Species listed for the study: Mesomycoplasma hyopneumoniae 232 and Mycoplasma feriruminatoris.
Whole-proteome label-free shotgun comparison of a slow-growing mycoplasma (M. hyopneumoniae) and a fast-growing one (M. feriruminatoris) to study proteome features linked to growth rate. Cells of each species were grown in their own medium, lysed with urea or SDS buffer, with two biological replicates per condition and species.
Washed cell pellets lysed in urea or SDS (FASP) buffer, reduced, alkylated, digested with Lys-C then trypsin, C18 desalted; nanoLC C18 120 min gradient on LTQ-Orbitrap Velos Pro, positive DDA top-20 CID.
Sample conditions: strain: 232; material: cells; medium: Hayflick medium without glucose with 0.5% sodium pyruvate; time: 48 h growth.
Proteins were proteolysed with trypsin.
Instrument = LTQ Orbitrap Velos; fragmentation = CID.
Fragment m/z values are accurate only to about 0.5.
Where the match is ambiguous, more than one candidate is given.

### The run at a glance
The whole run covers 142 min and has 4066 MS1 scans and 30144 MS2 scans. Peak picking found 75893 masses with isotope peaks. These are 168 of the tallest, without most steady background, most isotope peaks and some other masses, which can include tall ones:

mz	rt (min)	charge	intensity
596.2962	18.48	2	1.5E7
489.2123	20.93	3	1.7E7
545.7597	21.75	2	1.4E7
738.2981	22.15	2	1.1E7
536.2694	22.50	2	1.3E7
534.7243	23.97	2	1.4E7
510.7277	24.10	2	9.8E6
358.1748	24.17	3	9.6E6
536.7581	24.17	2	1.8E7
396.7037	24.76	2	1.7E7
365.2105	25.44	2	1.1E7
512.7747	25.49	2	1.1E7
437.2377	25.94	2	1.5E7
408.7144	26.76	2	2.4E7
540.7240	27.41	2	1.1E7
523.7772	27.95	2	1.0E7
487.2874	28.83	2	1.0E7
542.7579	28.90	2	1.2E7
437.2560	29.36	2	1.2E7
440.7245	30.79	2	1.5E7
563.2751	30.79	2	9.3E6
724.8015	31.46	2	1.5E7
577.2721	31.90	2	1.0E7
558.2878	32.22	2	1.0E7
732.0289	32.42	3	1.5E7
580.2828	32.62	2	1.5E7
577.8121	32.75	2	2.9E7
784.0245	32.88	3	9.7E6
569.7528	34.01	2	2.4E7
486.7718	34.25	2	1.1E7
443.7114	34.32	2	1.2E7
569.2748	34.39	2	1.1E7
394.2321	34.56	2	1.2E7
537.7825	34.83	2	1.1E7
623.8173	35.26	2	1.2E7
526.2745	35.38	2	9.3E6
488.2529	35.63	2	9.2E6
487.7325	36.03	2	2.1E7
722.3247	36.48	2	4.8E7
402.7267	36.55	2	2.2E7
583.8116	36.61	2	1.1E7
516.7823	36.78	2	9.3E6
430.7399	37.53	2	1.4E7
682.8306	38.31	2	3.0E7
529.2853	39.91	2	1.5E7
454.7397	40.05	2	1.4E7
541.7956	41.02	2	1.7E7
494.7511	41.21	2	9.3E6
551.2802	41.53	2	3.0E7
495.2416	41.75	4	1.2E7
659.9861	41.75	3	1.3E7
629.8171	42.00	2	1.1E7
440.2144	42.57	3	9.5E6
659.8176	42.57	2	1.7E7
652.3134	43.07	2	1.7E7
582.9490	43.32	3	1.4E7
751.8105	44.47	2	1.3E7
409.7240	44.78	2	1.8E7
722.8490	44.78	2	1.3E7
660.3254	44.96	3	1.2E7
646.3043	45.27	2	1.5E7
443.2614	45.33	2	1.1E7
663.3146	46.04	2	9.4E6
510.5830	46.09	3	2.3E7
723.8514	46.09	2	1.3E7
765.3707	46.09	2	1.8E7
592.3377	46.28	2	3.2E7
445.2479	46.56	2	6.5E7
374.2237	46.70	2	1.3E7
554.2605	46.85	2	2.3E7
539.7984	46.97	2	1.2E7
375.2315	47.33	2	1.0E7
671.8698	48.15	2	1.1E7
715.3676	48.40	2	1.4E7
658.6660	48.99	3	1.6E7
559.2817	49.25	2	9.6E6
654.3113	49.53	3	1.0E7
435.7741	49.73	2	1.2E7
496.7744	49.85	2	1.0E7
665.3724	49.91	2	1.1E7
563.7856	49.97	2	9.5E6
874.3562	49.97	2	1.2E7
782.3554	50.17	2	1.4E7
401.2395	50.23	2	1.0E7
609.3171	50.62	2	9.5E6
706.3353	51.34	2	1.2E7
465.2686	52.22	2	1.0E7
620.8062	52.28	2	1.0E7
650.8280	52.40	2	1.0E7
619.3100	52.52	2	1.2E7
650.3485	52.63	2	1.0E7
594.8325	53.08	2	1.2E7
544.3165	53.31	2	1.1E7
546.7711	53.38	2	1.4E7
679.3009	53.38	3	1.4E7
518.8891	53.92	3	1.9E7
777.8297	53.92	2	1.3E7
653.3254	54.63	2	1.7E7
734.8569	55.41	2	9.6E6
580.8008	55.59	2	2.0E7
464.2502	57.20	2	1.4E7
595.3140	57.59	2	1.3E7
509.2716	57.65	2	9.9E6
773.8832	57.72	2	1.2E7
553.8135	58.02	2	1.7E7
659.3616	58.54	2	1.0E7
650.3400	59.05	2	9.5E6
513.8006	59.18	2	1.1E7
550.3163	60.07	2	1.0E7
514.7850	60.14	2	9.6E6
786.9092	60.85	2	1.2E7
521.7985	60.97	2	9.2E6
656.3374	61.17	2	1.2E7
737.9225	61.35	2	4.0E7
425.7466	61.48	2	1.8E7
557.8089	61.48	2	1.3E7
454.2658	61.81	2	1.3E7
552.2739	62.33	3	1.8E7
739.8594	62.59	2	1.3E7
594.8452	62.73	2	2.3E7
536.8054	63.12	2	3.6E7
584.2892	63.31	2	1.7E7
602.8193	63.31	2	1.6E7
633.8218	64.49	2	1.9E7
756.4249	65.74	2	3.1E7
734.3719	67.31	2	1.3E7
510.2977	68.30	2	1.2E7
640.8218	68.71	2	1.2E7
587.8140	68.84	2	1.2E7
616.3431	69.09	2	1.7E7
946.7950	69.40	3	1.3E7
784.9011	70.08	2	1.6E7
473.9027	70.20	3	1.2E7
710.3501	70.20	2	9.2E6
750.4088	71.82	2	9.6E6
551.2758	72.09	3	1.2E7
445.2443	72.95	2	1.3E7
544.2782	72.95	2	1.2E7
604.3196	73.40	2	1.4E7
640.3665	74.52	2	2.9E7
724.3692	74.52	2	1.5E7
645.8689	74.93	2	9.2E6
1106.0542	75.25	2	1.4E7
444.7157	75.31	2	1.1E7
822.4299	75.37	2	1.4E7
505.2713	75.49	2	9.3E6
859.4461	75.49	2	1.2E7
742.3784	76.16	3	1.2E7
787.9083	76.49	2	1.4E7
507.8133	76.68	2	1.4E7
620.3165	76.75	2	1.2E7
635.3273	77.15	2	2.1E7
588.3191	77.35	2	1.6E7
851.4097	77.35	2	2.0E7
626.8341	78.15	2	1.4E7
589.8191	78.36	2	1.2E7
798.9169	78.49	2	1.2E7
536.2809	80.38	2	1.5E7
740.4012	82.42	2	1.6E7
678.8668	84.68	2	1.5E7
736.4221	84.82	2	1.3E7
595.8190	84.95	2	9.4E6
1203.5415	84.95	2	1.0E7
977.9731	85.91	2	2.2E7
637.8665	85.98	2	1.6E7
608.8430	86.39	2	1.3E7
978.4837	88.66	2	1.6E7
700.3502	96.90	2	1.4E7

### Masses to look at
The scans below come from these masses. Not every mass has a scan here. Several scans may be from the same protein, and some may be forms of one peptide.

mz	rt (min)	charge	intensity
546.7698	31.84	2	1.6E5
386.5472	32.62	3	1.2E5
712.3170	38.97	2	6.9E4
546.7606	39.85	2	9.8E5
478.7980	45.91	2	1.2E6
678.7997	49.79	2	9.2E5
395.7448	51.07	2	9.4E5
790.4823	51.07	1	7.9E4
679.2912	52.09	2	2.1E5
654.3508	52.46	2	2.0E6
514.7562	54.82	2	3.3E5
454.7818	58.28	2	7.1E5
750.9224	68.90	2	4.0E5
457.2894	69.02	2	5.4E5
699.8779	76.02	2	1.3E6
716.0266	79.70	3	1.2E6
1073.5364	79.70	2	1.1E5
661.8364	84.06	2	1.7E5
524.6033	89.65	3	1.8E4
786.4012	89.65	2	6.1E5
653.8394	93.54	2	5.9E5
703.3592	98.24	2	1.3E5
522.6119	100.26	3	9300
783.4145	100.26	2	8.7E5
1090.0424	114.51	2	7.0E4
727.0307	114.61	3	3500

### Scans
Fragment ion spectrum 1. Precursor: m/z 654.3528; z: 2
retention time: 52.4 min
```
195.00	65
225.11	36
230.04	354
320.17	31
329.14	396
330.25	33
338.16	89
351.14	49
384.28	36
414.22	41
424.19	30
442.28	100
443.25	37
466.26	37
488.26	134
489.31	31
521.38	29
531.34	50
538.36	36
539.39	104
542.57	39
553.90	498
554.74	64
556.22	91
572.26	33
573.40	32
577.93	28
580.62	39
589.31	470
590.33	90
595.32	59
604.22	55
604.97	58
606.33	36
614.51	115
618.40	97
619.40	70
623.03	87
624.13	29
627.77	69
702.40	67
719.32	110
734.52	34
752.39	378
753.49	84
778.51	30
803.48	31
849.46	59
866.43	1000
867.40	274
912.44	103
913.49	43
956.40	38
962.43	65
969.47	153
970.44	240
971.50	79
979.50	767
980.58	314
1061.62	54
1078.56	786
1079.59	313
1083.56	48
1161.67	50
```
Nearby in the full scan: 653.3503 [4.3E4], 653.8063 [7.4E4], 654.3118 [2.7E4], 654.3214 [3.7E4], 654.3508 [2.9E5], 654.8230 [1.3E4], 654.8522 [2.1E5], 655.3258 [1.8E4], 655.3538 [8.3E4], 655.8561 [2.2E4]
Likeliest peptide: TQVINYTNNLK
Probability: 99%
Ions assigned:
866.43	y7
1078.56	y9
979.50	y8
589.31	y5
329.14	b3
752.39	y6
230.04	b2
980.58	y8 iso1
1079.59	y9 iso1
867.40	y7 iso1
488.26	y4
719.32	b6
442.28	b4
556.22	b5
590.33	y5 iso1
753.49	y6 iso1
702.40	b6-NH3
962.43	y8-NH3
849.46	y7-NH3
1061.62	y9-NH3
1161.67	b10
414.22	a4
443.25	b4 iso1
538.36	b5-H2O
572.26	y5-NH3
803.48	b7-NH3
489.31	y4 iso1
424.19	b4-H2O

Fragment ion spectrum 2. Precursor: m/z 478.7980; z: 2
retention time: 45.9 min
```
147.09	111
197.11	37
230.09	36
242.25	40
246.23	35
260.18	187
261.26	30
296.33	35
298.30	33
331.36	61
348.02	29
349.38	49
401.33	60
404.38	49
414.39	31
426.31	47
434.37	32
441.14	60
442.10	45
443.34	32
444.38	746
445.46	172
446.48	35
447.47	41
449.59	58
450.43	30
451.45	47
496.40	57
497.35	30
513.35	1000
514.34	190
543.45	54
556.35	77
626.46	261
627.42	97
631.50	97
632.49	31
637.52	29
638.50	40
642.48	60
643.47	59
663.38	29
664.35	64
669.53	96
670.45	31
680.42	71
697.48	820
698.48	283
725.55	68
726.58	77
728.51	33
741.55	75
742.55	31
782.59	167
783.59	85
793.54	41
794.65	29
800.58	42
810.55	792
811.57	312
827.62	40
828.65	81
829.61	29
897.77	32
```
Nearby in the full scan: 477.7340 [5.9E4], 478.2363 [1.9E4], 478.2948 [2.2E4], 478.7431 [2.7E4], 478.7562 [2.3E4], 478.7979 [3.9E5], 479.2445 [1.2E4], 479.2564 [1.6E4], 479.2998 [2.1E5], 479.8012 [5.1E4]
Likeliest peptide: RQLDLALK
Probability: 99%
Ions assigned:
513.35	b4
697.48	b6
810.55	b7
444.38	y4
811.57	b7 iso1
698.48	b6 iso1
626.46	b5
514.34	b4 iso1
260.18	y2
445.46	y4 iso1
782.59	a7 or y7-H2O
147.09	y1
627.42	b5 iso1
669.53	a6
680.42	b6-NH3
331.36	y3
496.40	b4-NH3
800.58	y7
793.54	b7-NH3
242.25	y2-H2O

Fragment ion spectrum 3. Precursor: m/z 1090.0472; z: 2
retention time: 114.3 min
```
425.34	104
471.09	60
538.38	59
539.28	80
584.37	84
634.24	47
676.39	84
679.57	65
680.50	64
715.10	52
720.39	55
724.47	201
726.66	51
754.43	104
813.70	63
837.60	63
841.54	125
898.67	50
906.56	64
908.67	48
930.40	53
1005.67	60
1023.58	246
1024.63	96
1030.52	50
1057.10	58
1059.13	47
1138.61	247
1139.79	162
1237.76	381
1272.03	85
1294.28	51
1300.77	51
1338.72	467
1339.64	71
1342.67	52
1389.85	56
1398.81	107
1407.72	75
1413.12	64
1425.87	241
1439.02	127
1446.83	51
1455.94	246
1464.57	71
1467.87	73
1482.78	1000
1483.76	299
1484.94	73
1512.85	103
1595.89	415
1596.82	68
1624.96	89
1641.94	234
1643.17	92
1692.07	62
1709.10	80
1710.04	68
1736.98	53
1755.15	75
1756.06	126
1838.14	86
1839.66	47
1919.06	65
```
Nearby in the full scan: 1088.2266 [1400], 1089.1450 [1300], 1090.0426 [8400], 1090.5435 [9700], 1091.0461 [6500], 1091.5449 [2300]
Likeliest peptide: NNLEIIGSTVDDALGEIYDK
Probability: 99%
Ions assigned:
1482.78	y14
1338.72	y12
1595.89	y15
1237.76	y11
1483.76	y14 iso1
1138.61	y10
1023.58	y9
1455.94	b14
1425.87	y13
1641.94	b16
724.47	y6
1139.79	y10 iso1
841.54	b8
425.34	y3
754.43	b7
1512.85	b15
1624.96	b16-NH3
1838.14	y17
584.37	b5
1709.10	y16
1407.72	y13-H2O
1755.15	b17
1339.64	y12 iso1
1596.82	y15 iso1
1710.04	y16 iso1
679.57	b6-H2O
837.60	y7
813.70	a8
1692.07	y16-NH3
1005.67	y9-H2O
538.38	y4
1736.98	b17-H2O
1342.67	b13
726.66	a7
908.67	y8

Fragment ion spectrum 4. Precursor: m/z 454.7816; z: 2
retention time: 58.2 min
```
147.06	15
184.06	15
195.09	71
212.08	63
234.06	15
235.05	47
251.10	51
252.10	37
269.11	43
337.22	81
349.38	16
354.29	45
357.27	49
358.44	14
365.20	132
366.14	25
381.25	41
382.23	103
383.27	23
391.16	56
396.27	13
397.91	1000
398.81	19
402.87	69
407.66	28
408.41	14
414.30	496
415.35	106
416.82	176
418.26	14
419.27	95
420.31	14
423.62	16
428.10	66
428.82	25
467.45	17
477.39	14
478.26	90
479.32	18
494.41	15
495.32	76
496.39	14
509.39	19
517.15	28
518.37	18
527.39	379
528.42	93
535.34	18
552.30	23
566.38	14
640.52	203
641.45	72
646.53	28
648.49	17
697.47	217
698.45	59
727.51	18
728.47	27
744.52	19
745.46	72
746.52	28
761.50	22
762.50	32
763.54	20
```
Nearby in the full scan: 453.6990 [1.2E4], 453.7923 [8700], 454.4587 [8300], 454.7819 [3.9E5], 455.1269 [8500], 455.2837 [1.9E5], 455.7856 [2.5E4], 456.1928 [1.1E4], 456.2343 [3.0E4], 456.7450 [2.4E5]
Likeliest peptide: NPGLIGPLK
Probability: 99%
Ions assigned:
397.91	y8(2+)
414.30	y4
527.39	y5
697.47	y7
640.52	y6
365.20	b4-NH3
415.35	y4 iso1
382.23	b4
528.42	y5 iso1
478.26	b5-NH3
495.32	b5
745.46	b8-NH3
641.45	y6 iso1
195.09	b2-NH3
212.08	b2
698.45	y7 iso1
251.10	b3-H2O
357.27	y3
269.11	b3
762.50	b8
746.52	b8-NH3 iso1
366.14	b4-NH3 iso1
383.27	b4 iso1
552.30	b6
763.54	b8 iso1
479.32	b5-NH3 iso1
358.44	y3 iso1
496.39	b5 iso1

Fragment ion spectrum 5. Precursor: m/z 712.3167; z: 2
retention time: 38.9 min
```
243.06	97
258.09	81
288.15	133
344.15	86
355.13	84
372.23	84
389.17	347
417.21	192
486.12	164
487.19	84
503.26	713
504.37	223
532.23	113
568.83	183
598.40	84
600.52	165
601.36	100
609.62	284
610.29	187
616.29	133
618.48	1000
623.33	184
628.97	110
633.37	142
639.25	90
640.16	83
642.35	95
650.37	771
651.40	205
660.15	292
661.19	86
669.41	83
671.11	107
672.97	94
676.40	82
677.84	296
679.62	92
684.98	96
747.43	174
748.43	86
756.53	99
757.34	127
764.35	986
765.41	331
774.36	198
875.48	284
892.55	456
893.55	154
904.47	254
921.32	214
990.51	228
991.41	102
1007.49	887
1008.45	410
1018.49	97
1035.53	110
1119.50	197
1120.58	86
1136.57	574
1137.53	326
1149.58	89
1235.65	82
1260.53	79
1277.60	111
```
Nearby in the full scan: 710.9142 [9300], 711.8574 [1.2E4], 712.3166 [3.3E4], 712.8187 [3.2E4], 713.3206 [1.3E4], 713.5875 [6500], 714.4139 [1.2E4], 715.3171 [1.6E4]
Likeliest peptide: GMVEDQNFNNQK
Probability: 99%
Ions assigned:
618.48	y10(2+)
764.35	y6
1007.49	y8
650.37	y5
503.26	y4
1136.57	y9
892.55	y7
1008.45	y8 iso1
389.17	y3
765.41	y6 iso1
1137.53	y9 iso1
660.15	b6
904.47	b8-NH3
504.37	y4 iso1
921.32	b8
651.40	y5 iso1
774.36	b7
1119.50	y9-NH3
417.21	b4
568.83	y9(2+)
893.55	y7 iso1
633.37	y5-NH3
288.15	b3
757.34	b7-NH3
532.23	b5
1277.60	b11
1035.53	b9
1018.49	b9-NH3
642.35	b6-H2O
1149.58	b10
661.19	b6 iso1
1120.58	y9-NH3 iso1
372.23	y3-NH3
1235.65	y10
1260.53	b11-NH3

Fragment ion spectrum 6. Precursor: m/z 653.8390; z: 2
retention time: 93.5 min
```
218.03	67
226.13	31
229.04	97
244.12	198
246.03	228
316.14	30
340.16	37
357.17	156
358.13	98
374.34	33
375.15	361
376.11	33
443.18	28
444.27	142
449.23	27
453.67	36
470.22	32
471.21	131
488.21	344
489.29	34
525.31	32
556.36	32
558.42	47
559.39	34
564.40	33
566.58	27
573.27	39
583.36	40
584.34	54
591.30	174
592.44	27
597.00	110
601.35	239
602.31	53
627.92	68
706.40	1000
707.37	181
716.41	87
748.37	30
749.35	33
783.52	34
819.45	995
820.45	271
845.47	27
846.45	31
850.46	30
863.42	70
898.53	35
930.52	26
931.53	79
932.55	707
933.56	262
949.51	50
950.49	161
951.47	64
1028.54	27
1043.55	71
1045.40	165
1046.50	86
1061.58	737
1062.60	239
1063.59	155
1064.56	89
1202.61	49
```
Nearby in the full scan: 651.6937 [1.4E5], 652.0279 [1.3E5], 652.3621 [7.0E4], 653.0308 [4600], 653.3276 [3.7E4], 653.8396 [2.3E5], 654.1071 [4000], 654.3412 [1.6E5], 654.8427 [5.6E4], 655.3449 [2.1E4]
Likeliest peptide: NMELIDFSLPK
Probability: 99%
Ions assigned:
706.40	y6
819.45	y7
1061.58	y9
932.55	y8
375.15	b3
488.21	b4
820.45	y7 iso1
933.56	y8 iso1
601.35	b5
1062.60	y9 iso1
246.03	b2
244.12	y2
707.37	y6 iso1
591.30	y5
1045.40	b9-H2O
950.49	b8
357.17	y3 or b3-H2O
444.27	y4
471.21	b4-NH3
597.00	y10(2+)
229.04	b2-NH3
716.41	b6
1043.55	y9-H2O
863.42	b7
218.03	a2
951.47	b8 iso1
584.34	b5-NH3
602.31	b5 iso1
583.36	b5-H2O
340.16	y3-NH3
489.29	b4 iso1
376.11	b3 iso1
470.22	b4-H2O
226.13	y2-H2O
846.45	b7-NH3
845.47	b7-H2O
592.44	y5 iso1

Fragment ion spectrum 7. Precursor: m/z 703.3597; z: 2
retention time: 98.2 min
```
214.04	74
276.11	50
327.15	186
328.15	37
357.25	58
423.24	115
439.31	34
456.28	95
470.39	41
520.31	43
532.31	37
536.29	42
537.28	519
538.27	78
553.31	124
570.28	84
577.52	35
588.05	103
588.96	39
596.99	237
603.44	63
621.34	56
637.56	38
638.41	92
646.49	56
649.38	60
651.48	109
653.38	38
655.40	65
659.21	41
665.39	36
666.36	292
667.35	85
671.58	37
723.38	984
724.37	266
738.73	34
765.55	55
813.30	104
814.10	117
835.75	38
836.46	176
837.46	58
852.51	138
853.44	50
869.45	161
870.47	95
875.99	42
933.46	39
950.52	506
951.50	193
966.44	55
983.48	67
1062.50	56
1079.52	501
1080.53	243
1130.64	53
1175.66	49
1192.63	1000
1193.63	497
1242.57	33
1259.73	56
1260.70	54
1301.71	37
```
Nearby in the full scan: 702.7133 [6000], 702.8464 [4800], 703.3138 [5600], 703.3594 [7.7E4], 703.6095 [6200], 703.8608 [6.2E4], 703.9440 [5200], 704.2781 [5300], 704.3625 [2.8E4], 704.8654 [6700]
Likeliest peptide: NVLENIWNFEK
Probability: 99%
Ions assigned:
1192.63	y9
723.38	y5
537.28	y4
950.52	y7
1079.52	y8
1193.63	y9 iso1
666.36	b6-NH3
724.37	y5 iso1
1080.53	y8 iso1
596.99	y9(2+)
951.50	y7 iso1
327.15	b3
836.46	y6
869.45	b7
852.51	b7-NH3
553.31	b5-NH3
423.24	y3
588.05	y9-H2O(2+)
870.47	b7 iso1
456.28	b4
667.35	b6-NH3 iso1
570.28	b5
538.27	y4 iso1
214.04	b2
983.48	b8
655.40	a6
837.46	y6 iso1
646.49	y10(2+)
1062.50	y8-NH3
1259.73	b10
966.44	b8-NH3
1260.70	b10 iso1
1130.64	b9
853.44	b7-NH3 iso1
276.11	y2
1175.66	y9-NH3
520.31	y4-NH3
933.46	y7-NH3
665.39	b6-H2O
439.31	b4-NH3
1242.57	b10-NH3

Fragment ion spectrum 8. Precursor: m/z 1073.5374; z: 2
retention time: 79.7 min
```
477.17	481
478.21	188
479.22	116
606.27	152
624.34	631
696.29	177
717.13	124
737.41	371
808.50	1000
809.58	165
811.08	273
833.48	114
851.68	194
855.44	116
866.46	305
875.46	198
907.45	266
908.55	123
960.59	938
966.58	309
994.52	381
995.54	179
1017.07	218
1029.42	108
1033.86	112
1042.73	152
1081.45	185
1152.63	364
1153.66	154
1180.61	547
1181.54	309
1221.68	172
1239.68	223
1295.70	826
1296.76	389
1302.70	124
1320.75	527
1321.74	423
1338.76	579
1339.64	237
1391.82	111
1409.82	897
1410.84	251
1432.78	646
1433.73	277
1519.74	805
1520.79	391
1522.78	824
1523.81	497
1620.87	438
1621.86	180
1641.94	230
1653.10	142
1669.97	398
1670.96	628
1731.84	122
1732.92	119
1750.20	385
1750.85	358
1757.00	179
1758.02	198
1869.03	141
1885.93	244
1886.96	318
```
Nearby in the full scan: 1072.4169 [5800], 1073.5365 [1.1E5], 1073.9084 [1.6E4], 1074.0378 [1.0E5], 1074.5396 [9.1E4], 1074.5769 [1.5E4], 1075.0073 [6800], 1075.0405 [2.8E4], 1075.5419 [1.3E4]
Likeliest peptide: ILGIETSHDDASVALFSENK
Probability: 99%
Ions assigned:
808.50	y7
960.59	y18(2+)
1409.82	b14
1295.70	y12
1522.78	b15
1519.74	y14
1432.78	y13
624.34	y5
1338.76	b13
1180.61	y11
1320.75	b13-H2O
1523.81	b15 iso1
477.17	y4
1620.87	y15
1321.74	b13-H2O iso1
1669.97	b16
1520.79	y14 iso1
1296.76	y12 iso1
994.52	y9
737.41	y6
1152.63	b11
1886.96	b18 iso1
1181.54	y11 iso1
966.58	b9
1433.73	y13 iso1
811.08	y15(2+)
907.45	y8
1410.84	b14 iso1
1885.93	b18
1339.64	b13 iso1
1641.94	a16
1239.68	b12
1017.07	y19(2+)
1758.02	b17 iso1
875.46	y16(2+)
851.68	b8
478.21	y4 iso1
1081.45	b10
1621.86	y15 iso1
995.54	y9 iso1
1757.00	b17
1221.68	b12-H2O
809.58	y7 iso1
1153.66	b11 iso1
606.27	y5-H2O
717.13	y13(2+)
908.55	y8 iso1
1731.84	y16-H2O
1732.92	y16-H2O iso1
833.48	b8-H2O
1391.82	b14-H2O

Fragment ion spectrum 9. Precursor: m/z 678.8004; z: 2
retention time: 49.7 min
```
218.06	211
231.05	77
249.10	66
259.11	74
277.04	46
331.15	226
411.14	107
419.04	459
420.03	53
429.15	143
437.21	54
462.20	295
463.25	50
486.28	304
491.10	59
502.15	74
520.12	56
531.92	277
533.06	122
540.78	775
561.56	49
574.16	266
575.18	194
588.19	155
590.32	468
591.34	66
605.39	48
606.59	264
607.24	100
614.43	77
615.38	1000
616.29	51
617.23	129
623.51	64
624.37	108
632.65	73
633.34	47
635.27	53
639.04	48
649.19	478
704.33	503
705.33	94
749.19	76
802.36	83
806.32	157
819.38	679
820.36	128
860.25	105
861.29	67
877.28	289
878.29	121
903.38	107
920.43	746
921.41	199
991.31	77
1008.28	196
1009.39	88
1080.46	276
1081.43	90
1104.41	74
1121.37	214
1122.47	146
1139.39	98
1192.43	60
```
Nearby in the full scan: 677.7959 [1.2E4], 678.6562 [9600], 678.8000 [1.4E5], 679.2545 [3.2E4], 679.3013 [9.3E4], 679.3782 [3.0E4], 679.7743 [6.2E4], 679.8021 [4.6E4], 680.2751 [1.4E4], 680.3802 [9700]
Likeliest peptide: EFC(+57.02)TDNGAMIAK
Probability: 99%
Ions assigned:
540.78	y10(2+)
920.43	y9
819.38	y8
704.33	y7
590.32	y6
419.04	b3-H2O
462.20	y4
877.28	b8-H2O
1080.46	y10
331.15	y3
1121.37	b10-H2O
218.06	y2
921.41	y9 iso1
1008.28	b9-H2O
806.32	b7-H2O
1122.47	b10-H2O iso1
820.36	y8 iso1
903.38	y9-NH3
1139.39	b10
705.33	y7 iso1
1081.43	y10 iso1
1009.39	b9-H2O iso1
802.36	y8-NH3
614.43	y11(2+)
749.19	b6-H2O
259.11	b2-H2O
249.10	a2
591.34	y6 iso1
1192.43	b11-H2O
520.12	b4-H2O
437.21	b3
420.03	b3-H2O iso1
635.27	b5-H2O
463.25	y4 iso1
605.39	y11-H2O(2+)
277.04	b2

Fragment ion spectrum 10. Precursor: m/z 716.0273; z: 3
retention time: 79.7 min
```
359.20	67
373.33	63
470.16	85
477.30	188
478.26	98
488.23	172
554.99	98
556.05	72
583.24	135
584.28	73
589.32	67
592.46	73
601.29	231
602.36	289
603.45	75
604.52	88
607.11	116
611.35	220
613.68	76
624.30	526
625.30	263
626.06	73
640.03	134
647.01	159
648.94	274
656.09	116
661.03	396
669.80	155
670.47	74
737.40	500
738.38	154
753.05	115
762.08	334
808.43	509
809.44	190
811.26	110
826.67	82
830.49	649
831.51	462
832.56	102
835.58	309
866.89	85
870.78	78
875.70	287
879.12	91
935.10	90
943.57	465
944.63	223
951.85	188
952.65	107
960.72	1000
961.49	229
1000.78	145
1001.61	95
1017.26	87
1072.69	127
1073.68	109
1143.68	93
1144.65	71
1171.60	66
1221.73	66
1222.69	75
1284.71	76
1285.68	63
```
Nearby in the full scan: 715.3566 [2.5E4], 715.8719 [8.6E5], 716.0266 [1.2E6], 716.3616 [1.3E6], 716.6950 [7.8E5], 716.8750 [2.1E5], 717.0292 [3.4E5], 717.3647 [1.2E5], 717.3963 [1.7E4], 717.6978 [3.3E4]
The same neutral mass as scan 8, at another charge and at about the same time. Shared peaks include that scan's y4, y5, y6, y7, y15(2+), y16(2+), y18(2+) and y19(2+).
Likeliest peptide: ILGIETSHDDASVALFSENK
Probability: 99%
Ions assigned:
960.72	y18(2+)
624.30	y5
808.43	y7
737.40	y6
943.57	b18(2+)
661.03	b13-H2O(2+)
762.08	b15(2+)
835.58	b16(2+)
875.70	y16(2+)
625.30	y5 iso1
611.35	b12-H2O(2+)
809.44	y7 iso1
477.30	y4
669.80	b13(2+)
738.38	y6 iso1
1000.78	b19(2+)
753.05	b15-H2O(2+)
811.26	y15(2+)
879.12	b17(2+)
1017.26	y19(2+)
826.67	b16-H2O(2+)
1221.73	b12-H2O
373.33	y3-NH3

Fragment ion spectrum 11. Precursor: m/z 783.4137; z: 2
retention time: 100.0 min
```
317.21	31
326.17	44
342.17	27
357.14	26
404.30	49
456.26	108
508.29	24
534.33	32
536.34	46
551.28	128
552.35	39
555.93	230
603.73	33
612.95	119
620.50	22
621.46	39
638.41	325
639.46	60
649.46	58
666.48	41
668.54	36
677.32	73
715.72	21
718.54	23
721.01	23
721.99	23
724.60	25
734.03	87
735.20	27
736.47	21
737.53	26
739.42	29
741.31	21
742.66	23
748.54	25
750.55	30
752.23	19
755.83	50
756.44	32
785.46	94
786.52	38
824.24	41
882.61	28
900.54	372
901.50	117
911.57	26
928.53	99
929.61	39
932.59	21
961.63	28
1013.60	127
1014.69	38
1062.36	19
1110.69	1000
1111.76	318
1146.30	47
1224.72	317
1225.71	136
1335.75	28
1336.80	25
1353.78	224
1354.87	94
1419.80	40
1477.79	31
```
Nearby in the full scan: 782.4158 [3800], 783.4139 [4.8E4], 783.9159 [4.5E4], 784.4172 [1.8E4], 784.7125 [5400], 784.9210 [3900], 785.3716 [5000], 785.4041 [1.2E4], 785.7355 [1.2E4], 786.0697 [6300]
Likeliest peptide: VLENPLDFSFSGLK
Probability: 99%
Ions assigned:
1110.69	y10
900.54	y8
638.41	y6
1111.76	y10 iso1
1224.72	y11
555.93	y10(2+)
1353.78	y12
1225.71	y11 iso1
551.28	y5
1013.60	y9
612.95	y11(2+)
901.50	y8 iso1
456.26	b4
928.53	b8
785.46	y7
1354.87	y12 iso1
734.03	y13(2+)
639.46	y6 iso1
649.46	b6-NH3
404.30	y4
536.34	b5-NH3
666.48	b6
1419.80	b13
929.61	b8 iso1
552.35	y5 iso1
621.46	y6-NH3
1014.69	y9 iso1
786.52	y7 iso1
534.33	y5-NH3
317.21	y3
1335.75	y12-H2O
342.17	b3
911.57	b8-NH3
1336.80	y12-H2O iso1

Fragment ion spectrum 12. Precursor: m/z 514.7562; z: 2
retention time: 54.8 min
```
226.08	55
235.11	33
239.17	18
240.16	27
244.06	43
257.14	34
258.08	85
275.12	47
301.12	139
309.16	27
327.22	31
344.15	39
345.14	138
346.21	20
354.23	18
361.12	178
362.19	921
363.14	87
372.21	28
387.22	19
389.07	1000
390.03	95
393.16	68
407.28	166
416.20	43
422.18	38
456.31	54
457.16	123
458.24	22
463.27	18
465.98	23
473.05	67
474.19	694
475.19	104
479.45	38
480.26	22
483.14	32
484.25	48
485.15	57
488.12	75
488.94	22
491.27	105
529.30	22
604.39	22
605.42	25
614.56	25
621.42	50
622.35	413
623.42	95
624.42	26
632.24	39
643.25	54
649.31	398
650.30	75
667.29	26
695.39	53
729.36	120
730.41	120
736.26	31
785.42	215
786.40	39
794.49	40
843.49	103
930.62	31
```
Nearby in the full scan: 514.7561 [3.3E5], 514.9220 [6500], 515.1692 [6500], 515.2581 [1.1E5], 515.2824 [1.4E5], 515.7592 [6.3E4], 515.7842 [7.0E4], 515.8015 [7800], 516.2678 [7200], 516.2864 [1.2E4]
Likeliest peptide: ENYLFSQK
Probability: 65%
Other possibilities: other (35%)
Ions assigned:
389.07	b3-H2O
362.19	y3
622.35	y5
649.31	b5-H2O
785.42	y6
407.28	b3
345.14	y3-NH3
491.27	y4-H2O
623.42	y5 iso1
363.14	y3 iso1
258.08	y2-NH3
226.08	b2-H2O
275.12	y2
244.06	b2
344.15	y3-H2O
786.40	y6 iso1
257.14	y2-H2O
736.26	b6-H2O
667.29	b5
605.42	y5-NH3
604.39	y5-H2O

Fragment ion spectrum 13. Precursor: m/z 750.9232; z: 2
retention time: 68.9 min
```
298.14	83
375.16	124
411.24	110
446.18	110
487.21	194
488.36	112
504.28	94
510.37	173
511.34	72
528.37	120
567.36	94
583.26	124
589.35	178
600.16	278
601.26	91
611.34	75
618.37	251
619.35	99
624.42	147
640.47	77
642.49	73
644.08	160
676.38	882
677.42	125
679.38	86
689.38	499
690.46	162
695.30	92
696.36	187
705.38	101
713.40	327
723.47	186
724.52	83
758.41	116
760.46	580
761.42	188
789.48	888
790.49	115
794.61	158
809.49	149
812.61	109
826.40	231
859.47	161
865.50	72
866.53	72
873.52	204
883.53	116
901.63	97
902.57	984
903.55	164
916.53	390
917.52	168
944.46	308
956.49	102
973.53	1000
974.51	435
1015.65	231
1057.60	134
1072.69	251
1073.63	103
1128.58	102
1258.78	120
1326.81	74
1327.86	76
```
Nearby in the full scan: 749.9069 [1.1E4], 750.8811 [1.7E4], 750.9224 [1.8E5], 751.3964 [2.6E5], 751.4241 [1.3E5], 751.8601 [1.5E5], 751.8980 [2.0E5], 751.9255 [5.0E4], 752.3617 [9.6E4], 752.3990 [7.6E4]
Likeliest peptide: TITLVGGVAANSEIR
Probability: 99%
Ions assigned:
973.53	y10
760.46	y7
689.38	y6
974.51	y10 iso1
916.53	y9
618.37	y5
1072.69	y11
487.21	y10(2+) or y4-NH3
761.42	y7 iso1
723.47	b8-H2O
510.37	b5-H2O
917.52	y9 iso1
690.46	y6 iso1
859.47	y8
644.08	y13(2+)
794.61	b9-H2O
624.42	b7-H2O
528.37	b5
883.53	b10
411.24	b4-H2O
812.61	b9
1073.63	y11 iso1
956.49	y10-NH3
619.35	y5 iso1
567.36	b6-H2O
504.28	y4
298.14	b3-H2O
724.52	b8-H2O iso1
1327.86	b14 iso1
1326.81	b14
642.49	b7
865.50	b10-H2O

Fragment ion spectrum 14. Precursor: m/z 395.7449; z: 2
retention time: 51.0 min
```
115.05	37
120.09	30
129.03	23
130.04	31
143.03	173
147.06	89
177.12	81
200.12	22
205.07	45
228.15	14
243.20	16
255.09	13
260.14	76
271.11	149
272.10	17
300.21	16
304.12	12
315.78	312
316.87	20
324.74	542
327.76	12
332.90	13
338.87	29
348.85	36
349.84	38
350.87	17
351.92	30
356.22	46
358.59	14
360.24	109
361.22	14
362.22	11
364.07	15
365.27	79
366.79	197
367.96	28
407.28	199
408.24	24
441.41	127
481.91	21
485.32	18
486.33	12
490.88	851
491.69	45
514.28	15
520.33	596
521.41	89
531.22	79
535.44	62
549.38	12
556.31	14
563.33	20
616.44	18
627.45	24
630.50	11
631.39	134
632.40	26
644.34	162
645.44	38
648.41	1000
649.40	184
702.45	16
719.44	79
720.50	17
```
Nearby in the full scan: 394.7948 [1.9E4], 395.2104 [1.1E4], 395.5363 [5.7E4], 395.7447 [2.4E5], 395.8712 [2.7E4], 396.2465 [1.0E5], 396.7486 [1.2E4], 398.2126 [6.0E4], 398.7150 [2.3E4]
Likeliest peptide: AAQIFLK
Probability: 99%
Ions assigned:
648.41	y5
520.33	y4
324.74	y5(2+)
407.28	y3
649.40	y5 iso1
143.03	b2
644.34	b6
271.11	b3
631.39	y5-NH3
360.24	y6(2+)
147.06	y1
521.41	y4 iso1
531.22	b5
719.44	y6
260.14	y2
356.22	a4
645.44	b6 iso1
115.05	a2
130.04	y1-NH3
120.09	F immonium
632.40	y5-NH3 iso1
408.24	y3 iso1
129.03	y1-H2O
720.50	y6 iso1

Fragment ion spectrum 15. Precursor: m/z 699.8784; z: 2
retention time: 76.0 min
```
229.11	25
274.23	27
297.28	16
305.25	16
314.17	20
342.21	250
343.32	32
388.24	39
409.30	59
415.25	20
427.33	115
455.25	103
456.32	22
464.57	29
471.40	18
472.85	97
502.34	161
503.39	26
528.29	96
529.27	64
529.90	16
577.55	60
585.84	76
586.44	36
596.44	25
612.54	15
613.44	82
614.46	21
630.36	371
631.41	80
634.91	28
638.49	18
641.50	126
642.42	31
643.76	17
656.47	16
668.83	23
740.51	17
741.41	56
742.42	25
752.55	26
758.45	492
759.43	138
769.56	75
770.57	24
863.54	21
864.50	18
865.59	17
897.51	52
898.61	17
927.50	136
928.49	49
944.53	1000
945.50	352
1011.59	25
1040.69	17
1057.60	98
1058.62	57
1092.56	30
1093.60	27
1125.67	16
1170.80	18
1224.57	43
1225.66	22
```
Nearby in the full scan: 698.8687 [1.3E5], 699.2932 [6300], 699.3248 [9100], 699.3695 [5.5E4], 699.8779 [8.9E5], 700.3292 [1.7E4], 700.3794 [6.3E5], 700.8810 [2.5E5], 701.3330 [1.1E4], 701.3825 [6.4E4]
Likeliest peptide: IDLIWQQNNVR
Probability: 99%
Ions assigned:
944.53	y7
758.45	y6
630.36	y5
945.50	y7 iso1
342.21	b3
502.34	y4
759.43	y6 iso1
927.50	y7-NH3
641.50	b5
427.33	a4
455.25	b4
1057.60	y8
472.85	y7(2+)
613.44	a5 or y5-NH3
631.41	y5 iso1
585.84	y9(2+)
769.56	b6
1058.62	y8 iso1
897.51	b7
928.49	y7-NH3 iso1
1224.57	b10
388.24	y3
642.42	b5 iso1
274.23	y2
752.55	b6-NH3
503.39	y4 iso1
229.11	b2
1011.59	b8
770.57	b6 iso1
456.32	b4 iso1
1225.66	b10 iso1
898.61	b7 iso1

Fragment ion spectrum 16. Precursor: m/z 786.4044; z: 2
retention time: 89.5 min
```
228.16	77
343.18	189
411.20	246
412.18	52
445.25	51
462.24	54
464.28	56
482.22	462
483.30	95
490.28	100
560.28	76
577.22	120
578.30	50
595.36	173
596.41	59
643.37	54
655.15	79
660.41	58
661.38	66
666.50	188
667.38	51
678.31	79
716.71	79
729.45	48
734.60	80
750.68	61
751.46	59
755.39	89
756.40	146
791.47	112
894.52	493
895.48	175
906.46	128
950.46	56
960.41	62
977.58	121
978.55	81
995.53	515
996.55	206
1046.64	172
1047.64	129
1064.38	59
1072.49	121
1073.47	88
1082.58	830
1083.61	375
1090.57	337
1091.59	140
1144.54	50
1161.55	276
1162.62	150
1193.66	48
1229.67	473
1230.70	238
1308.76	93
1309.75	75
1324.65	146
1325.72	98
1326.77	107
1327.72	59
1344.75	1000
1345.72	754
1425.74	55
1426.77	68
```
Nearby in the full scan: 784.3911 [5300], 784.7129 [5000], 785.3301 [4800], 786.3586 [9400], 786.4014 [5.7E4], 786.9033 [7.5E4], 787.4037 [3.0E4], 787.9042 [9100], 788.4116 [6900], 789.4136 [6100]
Likeliest peptide: NIDFSTIDAIAYTK
Probability: 99%
Ions assigned:
1344.75	y12
1082.58	y10
1345.72	y12 iso1
995.53	y9
894.52	y8
1229.67	y11
482.22	y4
1083.61	y10 iso1
1090.57	b10
1161.55	b11
411.20	y3
1230.70	y11 iso1
996.55	y9 iso1
343.18	b3
666.50	y6
895.48	y8 iso1
595.36	y5
1162.62	b11 iso1
1324.65	b12
1091.59	b10 iso1
906.46	b8
1072.49	b10-H2O
977.58	y9-H2O or b9
577.22	b5
791.47	b7
1326.77	y12-H2O
490.28	b4
1325.72	b12 iso1
483.30	y4 iso1
1073.47	b10-H2O iso1
678.31	b6
228.16	b2
560.28	b5-NH3
661.38	b6-NH3
960.41	b9-NH3
596.41	y5 iso1
660.41	b6-H2O
464.28	y4-H2O
1425.74	b13
462.24	a4
412.18	y3 iso1
667.38	y6 iso1
1144.54	b11-NH3
729.45	y13(2+)

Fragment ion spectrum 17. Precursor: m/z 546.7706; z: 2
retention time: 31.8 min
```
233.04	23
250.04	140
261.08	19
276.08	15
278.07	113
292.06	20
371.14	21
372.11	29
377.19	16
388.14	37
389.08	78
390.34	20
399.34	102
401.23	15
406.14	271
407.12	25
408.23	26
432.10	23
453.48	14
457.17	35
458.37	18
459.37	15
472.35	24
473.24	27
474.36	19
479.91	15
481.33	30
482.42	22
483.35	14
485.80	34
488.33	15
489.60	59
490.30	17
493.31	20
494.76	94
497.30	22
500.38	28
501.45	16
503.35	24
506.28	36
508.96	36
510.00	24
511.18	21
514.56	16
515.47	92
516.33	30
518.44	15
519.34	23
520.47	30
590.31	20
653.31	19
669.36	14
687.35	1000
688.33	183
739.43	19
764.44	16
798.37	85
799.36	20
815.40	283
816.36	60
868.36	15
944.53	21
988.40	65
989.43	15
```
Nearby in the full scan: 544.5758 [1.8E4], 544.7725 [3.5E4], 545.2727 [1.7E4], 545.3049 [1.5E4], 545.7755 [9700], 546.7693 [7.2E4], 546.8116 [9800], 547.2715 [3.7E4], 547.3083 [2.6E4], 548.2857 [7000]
Likeliest peptide: NYQPSNIEK
Probability: 95%
Ions assigned:
687.35	y6
815.40	y7
406.14	b3
688.33	y6 iso1
250.04	a2
278.07	b2
399.34	y7-H2O(2+)
798.37	y7-NH3
389.08	b3-NH3
816.36	y7 iso1
388.14	b3-H2O
372.11	y3-NH3
408.23	y7(2+)
407.12	b3 iso1
371.14	y3-H2O

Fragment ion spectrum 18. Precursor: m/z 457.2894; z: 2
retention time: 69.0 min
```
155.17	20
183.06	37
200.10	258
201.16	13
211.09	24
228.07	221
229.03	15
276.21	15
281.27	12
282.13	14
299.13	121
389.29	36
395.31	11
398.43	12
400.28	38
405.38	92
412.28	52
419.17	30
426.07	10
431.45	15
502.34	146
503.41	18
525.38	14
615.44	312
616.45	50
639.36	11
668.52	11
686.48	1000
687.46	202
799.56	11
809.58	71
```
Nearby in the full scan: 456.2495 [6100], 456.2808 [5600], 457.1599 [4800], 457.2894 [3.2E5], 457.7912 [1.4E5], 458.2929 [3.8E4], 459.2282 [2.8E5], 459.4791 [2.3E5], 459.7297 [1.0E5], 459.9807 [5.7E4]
Likeliest peptide: NLAIILEK
Probability: 99%
Ions assigned:
686.48	y6
615.44	y5
200.10	a2
228.07	b2
687.46	y6 iso1
502.34	y4
299.13	b3
412.28	b4
616.45	y5 iso1
400.28	y7(2+)
389.29	y3
211.09	b2-NH3
503.41	y4 iso1
276.21	y2
525.38	b5

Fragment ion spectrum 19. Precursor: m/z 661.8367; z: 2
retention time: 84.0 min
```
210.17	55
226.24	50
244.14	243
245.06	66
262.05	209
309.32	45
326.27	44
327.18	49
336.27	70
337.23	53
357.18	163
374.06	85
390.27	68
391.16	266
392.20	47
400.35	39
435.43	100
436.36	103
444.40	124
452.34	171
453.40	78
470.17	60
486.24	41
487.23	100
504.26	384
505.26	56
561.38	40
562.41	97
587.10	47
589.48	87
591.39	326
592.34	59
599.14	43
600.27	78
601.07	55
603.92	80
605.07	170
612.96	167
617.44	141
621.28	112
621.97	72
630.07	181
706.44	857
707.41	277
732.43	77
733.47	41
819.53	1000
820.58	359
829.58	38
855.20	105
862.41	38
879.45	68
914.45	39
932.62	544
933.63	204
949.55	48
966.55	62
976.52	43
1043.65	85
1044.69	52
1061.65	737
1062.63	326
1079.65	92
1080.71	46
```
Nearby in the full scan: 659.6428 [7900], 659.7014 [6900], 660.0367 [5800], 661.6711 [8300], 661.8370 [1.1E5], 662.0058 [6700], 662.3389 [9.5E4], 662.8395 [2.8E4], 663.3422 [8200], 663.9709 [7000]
Against scan 6, the neutral mass is about 16.00 Da heavier. Shared peaks include scan 6's y4, y5, y6, y7, y8 and y9. Moved by the same mass: that scan's b2 to 262.05, b3 to 391.16, b4 to 504.26, b5 to 617.44, b6 to 732.43.
Likeliest peptide: NM(+15.99)ELIDFSLPK
Probability: 99%
Ions assigned:
819.53	y7
706.44	y6
1061.65	y9
932.62	y8
504.26	b4
820.58	y7 iso1
591.39	y5
1062.63	y9 iso1
707.41	y6 iso1
391.16	b3
244.14	b2-H2O or y2
262.05	b2
933.63	y8 iso1
605.07	y10(2+)
357.18	y3
617.44	b5
444.40	y4
487.23	b4-NH3
1079.65	b9
1043.65	y9-H2O
374.06	b3-NH3
600.27	b5-NH3
732.43	b6
879.45	b7
966.55	b8
592.34	y5 iso1
505.26	b4 iso1
226.24	y2-H2O
949.55	b8-NH3
392.20	b3 iso1
1080.71	b9 iso1
486.24	b4-H2O
733.47	b6 iso1
862.41	b7-NH3

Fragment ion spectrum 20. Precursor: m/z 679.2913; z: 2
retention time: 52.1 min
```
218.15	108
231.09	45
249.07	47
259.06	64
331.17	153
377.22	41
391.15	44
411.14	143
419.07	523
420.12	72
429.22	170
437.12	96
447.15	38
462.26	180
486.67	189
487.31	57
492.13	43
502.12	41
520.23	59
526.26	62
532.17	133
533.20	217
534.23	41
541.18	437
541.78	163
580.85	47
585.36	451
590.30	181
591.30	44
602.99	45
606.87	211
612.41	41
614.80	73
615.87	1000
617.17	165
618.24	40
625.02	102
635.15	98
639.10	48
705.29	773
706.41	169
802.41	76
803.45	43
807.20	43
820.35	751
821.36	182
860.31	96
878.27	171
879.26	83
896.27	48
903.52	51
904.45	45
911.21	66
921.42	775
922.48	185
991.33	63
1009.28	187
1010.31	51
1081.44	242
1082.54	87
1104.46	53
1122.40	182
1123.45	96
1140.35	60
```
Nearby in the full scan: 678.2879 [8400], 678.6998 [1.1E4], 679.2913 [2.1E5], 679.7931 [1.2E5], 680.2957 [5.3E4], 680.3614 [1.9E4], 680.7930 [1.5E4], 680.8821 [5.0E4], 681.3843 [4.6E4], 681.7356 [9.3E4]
Against scan 9, the neutral mass is about 0.98 Da heavier. The peaks in common include that scan's b3, y2, y3, y4, y6, y10(2+) and y11(2+).
Likeliest peptide: EFC(+57.02)TDN(+0.98)GAMIAK
Probability: 95%
Ions assigned:
921.42	y9
705.29	y7
820.35	y8
419.07	b3-H2O
541.18	y10(2+)
1081.44	y10
533.20	y5
1009.28	b9-H2O
922.48	y9 iso1
821.36	y8 iso1
1122.40	b10-H2O
590.30	y6
462.26	y4
878.27	b8-H2O
706.41	y7 iso1
331.17	y3
411.14	y8(2+)
532.17	y10-H2O(2+)
218.15	y2
635.15	b5-H2O
1123.45	b10-H2O iso1
437.12	b3
1082.54	y10 iso1
802.41	y8-H2O
614.80	y11(2+)
259.06	b2-H2O
1140.35	b10
520.23	b4-H2O
903.52	y9-H2O
896.27	b8
249.07	a2
591.30	y6 iso1
807.20	b7-H2O
803.45	y8-H2O iso1
534.23	y5 iso1

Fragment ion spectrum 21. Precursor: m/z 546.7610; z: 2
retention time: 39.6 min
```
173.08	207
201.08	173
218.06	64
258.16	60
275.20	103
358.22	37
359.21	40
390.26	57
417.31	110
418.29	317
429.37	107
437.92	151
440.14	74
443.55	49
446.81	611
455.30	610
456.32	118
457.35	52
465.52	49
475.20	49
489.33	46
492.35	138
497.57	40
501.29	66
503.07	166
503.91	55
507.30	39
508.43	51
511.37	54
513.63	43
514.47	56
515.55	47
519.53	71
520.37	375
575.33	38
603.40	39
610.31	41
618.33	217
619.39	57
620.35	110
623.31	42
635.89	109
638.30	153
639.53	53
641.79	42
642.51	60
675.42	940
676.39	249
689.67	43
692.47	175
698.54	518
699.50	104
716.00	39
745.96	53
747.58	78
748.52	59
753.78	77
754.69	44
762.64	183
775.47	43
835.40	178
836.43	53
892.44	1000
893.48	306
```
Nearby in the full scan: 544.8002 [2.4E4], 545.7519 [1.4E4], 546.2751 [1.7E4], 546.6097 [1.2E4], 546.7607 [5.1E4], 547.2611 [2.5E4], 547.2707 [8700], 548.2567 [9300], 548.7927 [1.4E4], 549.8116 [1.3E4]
Likeliest peptide: SLGC(+57.02)GYPGGPK
Probability: 99%
Ions assigned:
892.44	y9
675.42	y7
446.81	y9(2+)
455.30	y5
418.29	b4 or y8(2+)
893.48	y9 iso1
676.39	y7 iso1
618.33	y6
173.08	a2
835.40	y8
201.08	b2
638.30	b6
456.32	y5 iso1
620.35	b6-H2O
258.16	b3
390.26	a4
619.39	y6 iso1
836.43	y8 iso1
475.20	b5
610.31	a6
358.22	y4

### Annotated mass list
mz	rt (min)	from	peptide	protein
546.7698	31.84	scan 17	NYQPSNIEK	Uncharacterized protein (A0A223M9H2)
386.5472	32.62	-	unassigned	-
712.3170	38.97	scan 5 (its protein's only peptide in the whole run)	GMVEDQNFNNQK	mhp324 (rests on one peptide)
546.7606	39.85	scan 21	SLGC(+57.02)GYPGGPK	tsaD
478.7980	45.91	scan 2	RQLDLALK	tsaD
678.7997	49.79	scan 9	EFC(+57.02)TDNGAMIAK	tsaD
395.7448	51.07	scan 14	AAQIFLK	tsaD
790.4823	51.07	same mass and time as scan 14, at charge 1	AAQIFLK	tsaD
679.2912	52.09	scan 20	EFC(+57.02)TDN(+0.98)GAMIAK	tsaD
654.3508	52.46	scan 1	TQVINYTNNLK	tsaD
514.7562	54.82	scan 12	ENYLFSQK (uncertain)	tsaD, if the peptide is right
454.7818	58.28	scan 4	NPGLIGPLK	tsaD
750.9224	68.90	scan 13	TITLVGGVAANSEIR	tsaD
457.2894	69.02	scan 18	NLAIILEK	tsaD
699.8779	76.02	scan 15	IDLIWQQNNVR	tsaD
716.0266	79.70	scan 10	ILGIETSHDDASVALFSENK	tsaD
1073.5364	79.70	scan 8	ILGIETSHDDASVALFSENK	tsaD
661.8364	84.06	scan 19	NM(+15.99)ELIDFSLPK	tsaD
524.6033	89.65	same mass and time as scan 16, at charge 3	NIDFSTIDAIAYTK	tsaD
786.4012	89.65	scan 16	NIDFSTIDAIAYTK	tsaD
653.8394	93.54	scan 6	NMELIDFSLPK	tsaD
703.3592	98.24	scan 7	NVLENIWNFEK	Uncharacterized protein (A0A223M9H2)
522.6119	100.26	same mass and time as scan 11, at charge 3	VLENPLDFSFSGLK	tsaD
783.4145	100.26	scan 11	VLENPLDFSFSGLK	tsaD
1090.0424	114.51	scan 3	NNLEIIGSTVDDALGEIYDK	tsaD
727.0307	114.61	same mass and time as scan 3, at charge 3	NNLEIIGSTVDDALGEIYDK	tsaD

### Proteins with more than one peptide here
- Scans 1, 2, 3, 4, 6, 8, 9, 10, 11, 13, 14, 15, 16, 18, 19, 20 and 21: 14 peptides of tRNA N6-adenosine threonylcarbamoyltransferase (tsaD, Q5ZZQ1, Mesomycoplasma hyopneumoniae). These scans cover residues 3-22, 53-60, 65-87, 146-165, 169-226, 253-260, 267-281 and 299-317 of its 322 residues. Scan 12 may belong here too.
- Scans 7 and 17: 2 peptides of Uncharacterized protein (CIB43_00299, A0A223M9H2, Mesomycoplasma hyopneumoniae). These scans cover residues 98-106 and 130-140 of its 350 residues.